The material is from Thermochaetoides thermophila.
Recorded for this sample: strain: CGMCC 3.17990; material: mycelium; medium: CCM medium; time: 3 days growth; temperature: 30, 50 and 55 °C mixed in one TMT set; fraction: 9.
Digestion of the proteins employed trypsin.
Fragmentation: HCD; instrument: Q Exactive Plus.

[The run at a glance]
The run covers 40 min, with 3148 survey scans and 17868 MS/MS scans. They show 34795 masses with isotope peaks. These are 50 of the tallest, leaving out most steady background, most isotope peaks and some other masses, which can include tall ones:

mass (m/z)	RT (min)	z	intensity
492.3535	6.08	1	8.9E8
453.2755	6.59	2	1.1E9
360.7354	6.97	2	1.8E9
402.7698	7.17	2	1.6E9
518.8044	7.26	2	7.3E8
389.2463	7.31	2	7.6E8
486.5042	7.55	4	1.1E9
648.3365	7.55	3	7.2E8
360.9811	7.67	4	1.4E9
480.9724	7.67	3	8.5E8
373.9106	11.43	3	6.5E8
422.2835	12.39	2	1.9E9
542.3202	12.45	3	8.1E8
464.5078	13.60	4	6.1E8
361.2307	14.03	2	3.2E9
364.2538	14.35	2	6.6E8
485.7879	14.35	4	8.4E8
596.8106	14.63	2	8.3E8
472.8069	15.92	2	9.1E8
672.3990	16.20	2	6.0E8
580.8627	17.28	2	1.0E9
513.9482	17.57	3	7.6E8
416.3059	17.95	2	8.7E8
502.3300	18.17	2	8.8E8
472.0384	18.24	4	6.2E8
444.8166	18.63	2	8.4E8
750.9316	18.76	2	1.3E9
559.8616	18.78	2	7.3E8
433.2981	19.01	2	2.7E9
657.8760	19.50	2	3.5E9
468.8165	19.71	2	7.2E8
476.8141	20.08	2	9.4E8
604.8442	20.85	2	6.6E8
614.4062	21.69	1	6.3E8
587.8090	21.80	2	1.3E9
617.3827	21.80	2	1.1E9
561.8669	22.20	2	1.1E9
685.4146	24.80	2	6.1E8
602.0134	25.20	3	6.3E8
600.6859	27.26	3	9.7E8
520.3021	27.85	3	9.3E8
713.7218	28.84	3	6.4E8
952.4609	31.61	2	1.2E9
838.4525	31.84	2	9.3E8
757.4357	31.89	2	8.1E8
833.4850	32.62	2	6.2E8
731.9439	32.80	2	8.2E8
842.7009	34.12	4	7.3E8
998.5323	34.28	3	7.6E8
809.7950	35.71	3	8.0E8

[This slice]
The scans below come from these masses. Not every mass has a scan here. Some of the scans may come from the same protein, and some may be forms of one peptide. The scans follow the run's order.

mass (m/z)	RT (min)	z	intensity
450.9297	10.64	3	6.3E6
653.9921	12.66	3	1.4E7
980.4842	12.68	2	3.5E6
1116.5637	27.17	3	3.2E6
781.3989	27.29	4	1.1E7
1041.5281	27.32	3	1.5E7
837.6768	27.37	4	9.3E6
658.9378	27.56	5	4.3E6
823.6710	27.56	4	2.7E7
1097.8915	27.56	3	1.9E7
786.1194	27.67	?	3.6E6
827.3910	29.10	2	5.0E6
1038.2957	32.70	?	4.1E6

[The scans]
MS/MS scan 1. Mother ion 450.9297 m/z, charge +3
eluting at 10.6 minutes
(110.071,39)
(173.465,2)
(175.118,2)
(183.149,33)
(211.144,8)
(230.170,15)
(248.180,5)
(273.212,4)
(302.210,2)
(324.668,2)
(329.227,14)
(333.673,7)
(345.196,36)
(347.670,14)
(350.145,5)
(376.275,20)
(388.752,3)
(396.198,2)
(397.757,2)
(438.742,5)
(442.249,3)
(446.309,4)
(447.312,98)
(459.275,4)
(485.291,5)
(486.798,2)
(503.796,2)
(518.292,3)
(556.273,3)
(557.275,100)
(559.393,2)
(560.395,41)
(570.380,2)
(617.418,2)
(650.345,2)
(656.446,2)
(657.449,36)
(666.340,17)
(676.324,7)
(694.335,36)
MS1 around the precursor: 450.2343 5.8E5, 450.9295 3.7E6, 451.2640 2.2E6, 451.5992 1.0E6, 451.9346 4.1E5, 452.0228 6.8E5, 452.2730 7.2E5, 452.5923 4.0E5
Peak assignments: 376.275 [y1] | 447.312 [y2] | 560.395 [y3] | 657.449 [y4] | 329.227 [y4^2+] | 397.757 [y5^2+] | 503.796 [y7^2+] | 345.196 [b1] | 442.249 [b2] | 557.275 [b3] | 694.335 [b4] | 347.670 [b4^2+] | 396.198 [b5^2+] | 676.324 [b4-H2O] | 666.340 [a4] | 183.149 [PI-CO internal] | 211.144 [PI internal] | 350.145 [PDH internal] | 110.071 [immonium H] | 230.170 [whole tag]
Proposed peptide: (tmt)-DPDHPIAK(tmt) (high)
Source protein: lytic cellulose monooxygenase (C4-dehydrogenating) (CTHT_0000930, G0RYX6, Chaetomium thermophilum)

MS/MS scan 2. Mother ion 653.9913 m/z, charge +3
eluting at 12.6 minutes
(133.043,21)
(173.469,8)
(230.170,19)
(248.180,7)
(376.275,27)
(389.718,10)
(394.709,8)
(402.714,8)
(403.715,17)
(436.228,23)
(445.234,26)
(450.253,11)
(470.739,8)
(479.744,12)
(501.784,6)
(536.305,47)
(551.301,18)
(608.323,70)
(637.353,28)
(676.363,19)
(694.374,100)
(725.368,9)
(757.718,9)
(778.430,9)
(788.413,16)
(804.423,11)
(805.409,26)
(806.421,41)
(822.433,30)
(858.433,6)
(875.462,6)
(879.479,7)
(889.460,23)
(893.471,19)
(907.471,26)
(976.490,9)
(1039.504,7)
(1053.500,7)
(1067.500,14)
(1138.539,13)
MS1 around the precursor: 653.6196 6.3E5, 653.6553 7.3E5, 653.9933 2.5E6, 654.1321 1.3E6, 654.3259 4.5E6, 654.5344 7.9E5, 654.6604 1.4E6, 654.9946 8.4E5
Peak assignments: 376.275 [y1] | 536.305 [y2] | 637.353 [y3] | 694.374 [y4] | 822.433 [y5] | 893.471 [y6] | 1053.500 [y7] | 450.253 [b2] | 551.301 [b3] | 608.323 [b4] | 806.421 [b6] | 907.471 [b7] | 1067.500 [b8] | 1138.539 [b9] | 676.363 [y4-H2O] | 804.423 [y5-H2O] | 805.409 [y5-NH3] | 402.714 [y5-H2O^2+] | 875.462 [y6-H2O] | 788.413 [b6-H2O] | 889.460 [b7-H2O] | 778.430 [a6] | 879.479 [a7] | 1039.504 [a8] | 133.043 [immonium C(cam)] | 230.170 [whole tag]
Proposed peptide: (tmt)-GYTGPTTC(cam)AQGTC(cam)K(tmt) (high)
Source protein: lytic cellulose monooxygenase (C4-dehydrogenating) (CTHT_0000930, G0RYX6, Chaetomium thermophilum)

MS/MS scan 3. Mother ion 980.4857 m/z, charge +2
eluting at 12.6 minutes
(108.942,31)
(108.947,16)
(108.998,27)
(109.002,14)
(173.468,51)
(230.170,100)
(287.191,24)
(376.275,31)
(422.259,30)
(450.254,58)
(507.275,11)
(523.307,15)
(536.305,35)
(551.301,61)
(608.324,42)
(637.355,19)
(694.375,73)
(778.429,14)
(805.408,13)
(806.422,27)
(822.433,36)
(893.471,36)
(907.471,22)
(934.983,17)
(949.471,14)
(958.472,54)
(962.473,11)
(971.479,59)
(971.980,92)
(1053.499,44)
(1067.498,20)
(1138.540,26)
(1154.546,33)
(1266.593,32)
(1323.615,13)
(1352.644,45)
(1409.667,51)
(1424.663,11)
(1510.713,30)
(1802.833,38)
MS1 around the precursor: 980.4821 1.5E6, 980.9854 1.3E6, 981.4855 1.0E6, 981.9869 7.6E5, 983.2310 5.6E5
Same neutral mass as scan 2, in a different charge state and at about the same time. Recurring here: scan 2's b9, y1, y2, y3, y4, y5, y6 and y7.
Peak assignments: 376.275 [y1] | 536.305 [y2] | 637.355 [y3] | 694.375 [y4] | 822.433 [y5] | 893.471 [y6] | 1053.499 [y7] | 1154.546 [y8] | 1352.644 [y10] | 1409.667 [y11] | 1510.713 [y12] | 287.191 [b1] | 450.254 [b2] | 551.301 [b3] | 608.324 [b4] | 806.422 [b6] | 907.471 [b7] | 1067.498 [b8] | 1138.540 [b9] | 1266.593 [b10] | 1323.615 [b11] | 1424.663 [b12] | 805.408 [y5-NH3] | 422.259 [a2] | 523.307 [a3] | 778.429 [a6] | 971.479 [prec-H2O^2+] | 230.170 [whole tag] | 971.980 [prec-H2O^2+ isotope]
Proposed peptide: (tmt)-GYTGPTTC(cam)AQGTC(cam)K(tmt) (high)
Source protein: lytic cellulose monooxygenase (C4-dehydrogenating) (CTHT_0000930, G0RYX6, Chaetomium thermophilum)

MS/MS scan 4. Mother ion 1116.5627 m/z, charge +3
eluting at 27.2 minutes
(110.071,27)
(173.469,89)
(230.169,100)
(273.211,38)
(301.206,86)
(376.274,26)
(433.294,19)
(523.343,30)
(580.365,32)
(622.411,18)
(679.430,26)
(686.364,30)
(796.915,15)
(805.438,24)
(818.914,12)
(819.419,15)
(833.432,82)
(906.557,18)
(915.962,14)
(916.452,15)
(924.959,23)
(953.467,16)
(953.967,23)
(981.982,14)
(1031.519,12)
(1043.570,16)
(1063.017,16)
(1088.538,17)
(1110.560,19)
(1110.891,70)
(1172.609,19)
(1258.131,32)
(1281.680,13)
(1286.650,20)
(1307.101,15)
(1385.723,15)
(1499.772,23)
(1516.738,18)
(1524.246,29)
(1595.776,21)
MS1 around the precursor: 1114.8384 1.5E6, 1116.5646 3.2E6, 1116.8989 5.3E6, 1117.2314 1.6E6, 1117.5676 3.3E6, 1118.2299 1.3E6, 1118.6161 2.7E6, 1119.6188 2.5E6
Peak assignments: 376.274 [y1] | 523.343 [y2] | 622.411 [y3] | 924.959 [y13^2+] | 981.982 [y14^2+] | 1031.519 [y15^2+] | 1088.538 [y16^2+] | 1258.131 [y19^2+] | 1524.246 [y24^2+] | 301.206 [b1] | 686.364 [b5] | 833.432 [b6] | 1043.570 [b8] | 1172.609 [b9] | 1286.650 [b10] | 1385.723 [b11] | 1499.772 [b12] | 818.914 [b13^2+] | 953.467 [b15^2+] | 1307.101 [b21^2+] | 915.962 [y13-H2O^2+] | 916.452 [y13-NH3^2+] | 273.211 [a1] | 805.438 [a6] | 1110.560 [prec-H2O^3+] | 1110.891 [prec-NH3^3+] | 110.071 [immonium H] | 230.169 [whole tag] | 819.419 [b13^2+ isotope] | 953.967 [b15^2+ isotope]
Proposed peptide: (tmt)-APSSNFPIENVNHPD(cam)FAC(cam)NTNIVFK(tmt) (low); or (tmt)-APSSNFPIENVNH(cam)PDFAC(cam)NTNIVFK(tmt) (very low)
Too few site-determining ions to place the modification firmly.
Source protein: lytic cellulose monooxygenase (C4-dehydrogenating) (CTHT_0000930, G0RYX6, Chaetomium thermophilum), if the peptide is right

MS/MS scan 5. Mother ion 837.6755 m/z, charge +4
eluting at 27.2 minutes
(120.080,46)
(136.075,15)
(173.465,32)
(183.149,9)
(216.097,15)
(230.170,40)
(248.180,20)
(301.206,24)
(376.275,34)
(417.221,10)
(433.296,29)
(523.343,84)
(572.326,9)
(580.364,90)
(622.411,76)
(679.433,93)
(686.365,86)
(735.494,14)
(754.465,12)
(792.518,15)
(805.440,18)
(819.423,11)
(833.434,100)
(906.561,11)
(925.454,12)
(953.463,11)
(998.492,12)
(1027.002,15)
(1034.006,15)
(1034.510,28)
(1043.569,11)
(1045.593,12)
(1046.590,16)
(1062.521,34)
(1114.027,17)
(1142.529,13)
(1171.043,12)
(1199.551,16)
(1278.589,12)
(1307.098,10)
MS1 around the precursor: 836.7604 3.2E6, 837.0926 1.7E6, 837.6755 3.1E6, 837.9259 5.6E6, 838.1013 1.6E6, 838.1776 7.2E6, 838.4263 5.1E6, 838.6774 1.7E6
Peak assignments: 376.275 [y1] | 523.343 [y2] | 622.411 [y3] | 735.494 [y4] | 301.206 [b1] | 572.326 [b4] | 686.365 [b5] | 833.434 [b6] | 1043.569 [b8] | 953.463 [b15^2+] | 1027.002 [b16^2+] | 1062.521 [b17^2+] | 1142.529 [b18^2+] | 1199.551 [b19^2+] | 1307.098 [b21^2+] | 805.440 [a6] | 216.097 [NT internal] | 120.080 [immonium F] | 230.170 [whole tag]
Proposed peptide: (tmt)-APSSNFPIENVNH(cam)PDFAC(cam)NTNIVFK(tmt) (low); or (tmt)-APSSNFPIENVNHPD(cam)FAC(cam)NTNIVFK(tmt) (very low)
Too few site-determining ions to place the modification firmly.
Source protein: lytic cellulose monooxygenase (C4-dehydrogenating) (CTHT_0000930, G0RYX6, Chaetomium thermophilum), if the peptide is right

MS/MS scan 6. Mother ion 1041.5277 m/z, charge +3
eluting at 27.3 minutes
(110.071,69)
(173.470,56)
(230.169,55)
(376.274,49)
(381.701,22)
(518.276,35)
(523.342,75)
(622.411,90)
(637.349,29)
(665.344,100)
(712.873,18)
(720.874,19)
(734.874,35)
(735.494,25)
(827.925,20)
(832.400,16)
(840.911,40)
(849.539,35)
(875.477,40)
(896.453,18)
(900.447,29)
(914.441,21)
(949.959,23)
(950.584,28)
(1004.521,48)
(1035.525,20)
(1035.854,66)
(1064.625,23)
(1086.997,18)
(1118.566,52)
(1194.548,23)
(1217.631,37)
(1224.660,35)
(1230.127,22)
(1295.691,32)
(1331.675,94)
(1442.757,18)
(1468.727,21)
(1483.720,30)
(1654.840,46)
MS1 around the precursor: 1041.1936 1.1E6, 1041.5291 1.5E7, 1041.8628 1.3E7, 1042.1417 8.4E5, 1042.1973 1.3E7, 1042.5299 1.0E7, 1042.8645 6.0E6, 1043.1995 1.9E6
Peak assignments: 376.274 [y1] | 523.342 [y2] | 622.411 [y3] | 735.494 [y4] | 849.539 [y5] | 950.584 [y6] | 1064.625 [y7] | 1224.660 [y8] | 1295.691 [y9] | 1442.757 [y10] | 1654.840 [y12] | 827.925 [y12^2+] | 896.453 [y13^2+] | 518.276 [b3] | 665.344 [b4] | 875.477 [b6] | 1004.521 [b7] | 1118.566 [b8] | 1217.631 [b9] | 1331.675 [b10] | 1468.727 [b11] | 734.874 [b11^2+] | 840.911 [b13^2+] | 914.441 [b14^2+] | 949.959 [b15^2+] | 1086.997 [b17^2+] | 1194.548 [b19^2+] | 712.873 [y10-H2O^2+] | 832.400 [b13-NH3^2+] | 637.349 [a4] | 1035.525 [prec-H2O^3+] | 1035.854 [prec-NH3^3+] | 110.071 [immonium H] | 230.169 [whole tag]
Proposed peptide: (tmt)-SSNFPIENVNHPDFAC(cam)NTNIVFK(tmt) (high)
Source protein: lytic cellulose monooxygenase (C4-dehydrogenating) (CTHT_0000930, G0RYX6, Chaetomium thermophilum)

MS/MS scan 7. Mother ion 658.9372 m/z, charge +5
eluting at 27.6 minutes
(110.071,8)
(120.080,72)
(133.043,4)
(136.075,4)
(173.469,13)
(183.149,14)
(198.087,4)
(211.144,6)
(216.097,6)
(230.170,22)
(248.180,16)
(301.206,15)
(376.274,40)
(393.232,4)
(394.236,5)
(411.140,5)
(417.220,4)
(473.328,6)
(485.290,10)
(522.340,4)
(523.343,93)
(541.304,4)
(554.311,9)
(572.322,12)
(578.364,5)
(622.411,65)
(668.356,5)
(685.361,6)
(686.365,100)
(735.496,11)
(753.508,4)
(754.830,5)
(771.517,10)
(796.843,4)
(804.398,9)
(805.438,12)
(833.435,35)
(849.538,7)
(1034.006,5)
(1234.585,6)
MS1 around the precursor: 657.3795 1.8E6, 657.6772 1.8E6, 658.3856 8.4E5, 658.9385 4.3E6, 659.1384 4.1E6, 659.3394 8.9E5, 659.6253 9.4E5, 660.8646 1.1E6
Against scan 6, the neutral mass is about 168.09 Da heavier. Recurring here: scan 6's y1, y2, y3, y4 and y5. Shifted by that mass, divided by the ion's charge: that scan's b3 to 686.365 (b5 here), b4 to 833.435 (b6 here), b15^2+ to 1034.006 (b17^2+ here).
Peak assignments: 376.274 [y1] | 523.343 [y2] | 622.411 [y3] | 735.496 [y4] | 849.538 [y5] | 301.206 [b1] | 485.290 [b3] | 572.322 [b4] | 686.365 [b5] | 833.435 [b6] | 1034.006 [b17^2+] | 554.311 [b4-H2O] | 668.356 [b5-H2O] | 805.438 [a6] | 183.149 [PI-CO internal] | 198.087 [NT-H2O internal] | 211.144 [PI internal] | 216.097 [NT internal] | 110.071 [immonium H] | 120.080 [immonium F] | 133.043 [immonium C(cam)] | 230.170 [whole tag]
Proposed peptide: (tmt)-APSSNFPIENVNHPDFAC(cam)NTNIVFK(tmt) (fairly high)
Source protein: lytic cellulose monooxygenase (C4-dehydrogenating) (CTHT_0000930, G0RYX6, Chaetomium thermophilum)

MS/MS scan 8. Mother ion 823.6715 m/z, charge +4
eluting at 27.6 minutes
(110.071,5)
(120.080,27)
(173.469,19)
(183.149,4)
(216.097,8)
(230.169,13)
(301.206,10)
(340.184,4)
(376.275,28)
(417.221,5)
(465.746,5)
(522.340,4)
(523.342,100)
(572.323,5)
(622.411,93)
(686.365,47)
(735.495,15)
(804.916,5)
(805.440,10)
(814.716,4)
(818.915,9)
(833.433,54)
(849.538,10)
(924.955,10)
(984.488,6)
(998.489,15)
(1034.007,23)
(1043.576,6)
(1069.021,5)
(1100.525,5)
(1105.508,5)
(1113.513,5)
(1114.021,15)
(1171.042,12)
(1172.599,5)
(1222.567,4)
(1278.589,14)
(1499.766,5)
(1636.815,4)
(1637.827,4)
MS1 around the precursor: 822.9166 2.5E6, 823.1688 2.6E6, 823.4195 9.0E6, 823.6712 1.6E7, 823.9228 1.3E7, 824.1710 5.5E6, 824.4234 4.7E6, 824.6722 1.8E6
Peak assignments: 376.275 [y1] | 523.342 [y2] | 622.411 [y3] | 735.495 [y4] | 849.538 [y5] | 301.206 [b1] | 572.323 [b4] | 686.365 [b5] | 833.433 [b6] | 1043.576 [b8] | 1499.766 [b12] | 1636.815 [b13] | 818.915 [b13^2+] | 924.955 [b15^2+] | 998.489 [b16^2+] | 1034.007 [b17^2+] | 1114.021 [b18^2+] | 1171.042 [b19^2+] | 1278.589 [b21^2+] | 1637.827 [y12-NH3] | 1105.508 [b18-NH3^2+] | 805.440 [a6] | 216.097 [NT internal] | 340.184 [PIE internal] | 110.071 [immonium H] | 120.080 [immonium F] | 230.169 [whole tag]
Proposed peptide: (tmt)-APSSNFPIENVNHPDFAC(cam)NTNIVFK(tmt) isolated at M+1 (high)
Source protein: lytic cellulose monooxygenase (C4-dehydrogenating) (CTHT_0000930, G0RYX6, Chaetomium thermophilum)

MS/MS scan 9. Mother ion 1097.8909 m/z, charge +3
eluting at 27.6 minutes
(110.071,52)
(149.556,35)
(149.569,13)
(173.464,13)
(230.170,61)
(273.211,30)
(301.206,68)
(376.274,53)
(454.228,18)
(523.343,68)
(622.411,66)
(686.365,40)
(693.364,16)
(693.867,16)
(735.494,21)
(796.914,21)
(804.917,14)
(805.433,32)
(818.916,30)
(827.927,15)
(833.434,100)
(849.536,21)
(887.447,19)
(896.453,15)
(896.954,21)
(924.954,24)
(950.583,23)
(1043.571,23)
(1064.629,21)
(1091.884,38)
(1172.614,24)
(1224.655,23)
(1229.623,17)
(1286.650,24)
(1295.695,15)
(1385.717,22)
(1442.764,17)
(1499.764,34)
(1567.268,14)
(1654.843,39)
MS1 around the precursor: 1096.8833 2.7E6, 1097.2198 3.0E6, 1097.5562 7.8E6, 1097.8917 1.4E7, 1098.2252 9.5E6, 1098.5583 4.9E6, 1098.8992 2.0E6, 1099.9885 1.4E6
Peak assignments: 376.274 [y1] | 523.343 [y2] | 622.411 [y3] | 735.494 [y4] | 849.536 [y5] | 950.583 [y6] | 1064.629 [y7] | 1224.655 [y8] | 1295.695 [y9] | 1442.764 [y10] | 1654.843 [y12] | 827.927 [y12^2+] | 896.453 [y13^2+] | 1229.623 [y19^2+] | 301.206 [b1] | 686.365 [b5] | 833.434 [b6] | 1043.571 [b8] | 1172.614 [b9] | 1286.650 [b10] | 1385.717 [b11] | 1499.764 [b12] | 818.916 [b13^2+] | 924.954 [b15^2+] | 887.447 [y13-H2O^2+] | 273.211 [a1] | 805.433 [a6] | 1091.884 [prec-NH3^3+] | 454.228 [PIEN internal] | 110.071 [immonium H] | 230.170 [whole tag] | 896.954 [y13^2+ isotope]
Proposed peptide: (tmt)-APSSNFPIENVNHPDFAC(cam)NTNIVFK(tmt) isolated at M+1 (high)
Source protein: lytic cellulose monooxygenase (C4-dehydrogenating) (CTHT_0000930, G0RYX6, Chaetomium thermophilum)

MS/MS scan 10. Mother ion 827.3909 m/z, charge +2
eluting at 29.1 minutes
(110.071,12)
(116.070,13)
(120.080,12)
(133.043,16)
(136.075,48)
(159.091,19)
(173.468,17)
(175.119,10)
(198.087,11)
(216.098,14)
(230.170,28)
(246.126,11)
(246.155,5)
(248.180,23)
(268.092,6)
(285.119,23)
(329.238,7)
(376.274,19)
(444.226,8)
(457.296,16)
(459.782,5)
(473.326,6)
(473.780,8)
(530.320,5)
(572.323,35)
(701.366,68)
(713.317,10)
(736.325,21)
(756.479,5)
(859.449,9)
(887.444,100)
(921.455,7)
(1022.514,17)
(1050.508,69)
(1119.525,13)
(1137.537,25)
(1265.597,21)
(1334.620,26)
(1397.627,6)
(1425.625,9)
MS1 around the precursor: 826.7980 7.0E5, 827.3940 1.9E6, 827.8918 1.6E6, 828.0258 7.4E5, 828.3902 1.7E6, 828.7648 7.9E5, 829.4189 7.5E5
Peak assignments: 116.070 [y1] | 329.238 [b1] | 457.296 [b2] | 572.323 [b3] | 701.366 [b4] | 887.444 [b5] | 1050.508 [b6] | 1137.537 [b7] | 1265.597 [b8] | 1425.625 [b9] | 1119.525 [b7-H2O] | 859.449 [a5] | 1022.514 [a6] | 1397.627 [a9] | 198.087 [SQ-H2O internal] | 216.098 [SQ internal] | 133.043 [immonium C(cam)] | 136.075 [immonium Y] | 159.091 [immonium W] | 230.170 [whole tag]
Proposed peptide: (tmt)-VQN(deam)EWYSQC(cam)IP (high)
Source protein: lytic cellulose monooxygenase (C4-dehydrogenating) (CTHT_0000930, G0RYX6, Chaetomium thermophilum)

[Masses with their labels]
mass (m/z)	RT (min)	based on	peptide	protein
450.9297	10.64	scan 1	(tmt)-DPDHPIAK(tmt)	lytic cellulose monooxygenase (C4-dehydrogenating) (G0RYX6)
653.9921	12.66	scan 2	(tmt)-GYTGPTTC(cam)AQGTC(cam)K(tmt)	lytic cellulose monooxygenase (C4-dehydrogenating) (G0RYX6)
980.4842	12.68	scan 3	(tmt)-GYTGPTTC(cam)AQGTC(cam)K(tmt)	lytic cellulose monooxygenase (C4-dehydrogenating) (G0RYX6)
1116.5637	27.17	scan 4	(tmt)-APSSNFPIENVNHPD(cam)FAC(cam)NTNIVFK(tmt) (only a guess)	lytic cellulose monooxygenase (C4-dehydrogenating) (G0RYX6), if the peptide is right
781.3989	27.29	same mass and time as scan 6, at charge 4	(tmt)-SSNFPIENVNHPDFAC(cam)NTNIVFK(tmt)	lytic cellulose monooxygenase (C4-dehydrogenating) (G0RYX6)
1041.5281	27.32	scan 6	(tmt)-SSNFPIENVNHPDFAC(cam)NTNIVFK(tmt)	lytic cellulose monooxygenase (C4-dehydrogenating) (G0RYX6)
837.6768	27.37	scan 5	(tmt)-APSSNFPIENVNH(cam)PDFAC(cam)NTNIVFK(tmt) (uncertain)	lytic cellulose monooxygenase (C4-dehydrogenating) (G0RYX6), if the peptide is right
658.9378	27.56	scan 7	(tmt)-APSSNFPIENVNHPDFAC(cam)NTNIVFK(tmt)	lytic cellulose monooxygenase (C4-dehydrogenating) (G0RYX6)
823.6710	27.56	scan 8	(tmt)-APSSNFPIENVNHPDFAC(cam)NTNIVFK(tmt) isolated at M+1	lytic cellulose monooxygenase (C4-dehydrogenating) (G0RYX6)
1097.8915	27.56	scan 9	(tmt)-APSSNFPIENVNHPDFAC(cam)NTNIVFK(tmt) isolated at M+1	lytic cellulose monooxygenase (C4-dehydrogenating) (G0RYX6)
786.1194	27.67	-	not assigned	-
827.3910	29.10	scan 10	(tmt)-VQN(deam)EWYSQC(cam)IP	lytic cellulose monooxygenase (C4-dehydrogenating) (G0RYX6)
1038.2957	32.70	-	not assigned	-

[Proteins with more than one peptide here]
- Scans 1, 2, 3, 6, 7, 8, 9 and 10: 5 peptides of lytic cellulose monooxygenase (C4-dehydrogenating) (CTHT_0000930, G0RYX6, Chaetomium thermophilum). These scans cover residues 37-61, 90-97 and 285-309 of its 309 residues. Scans 4 and 5 may belong here too.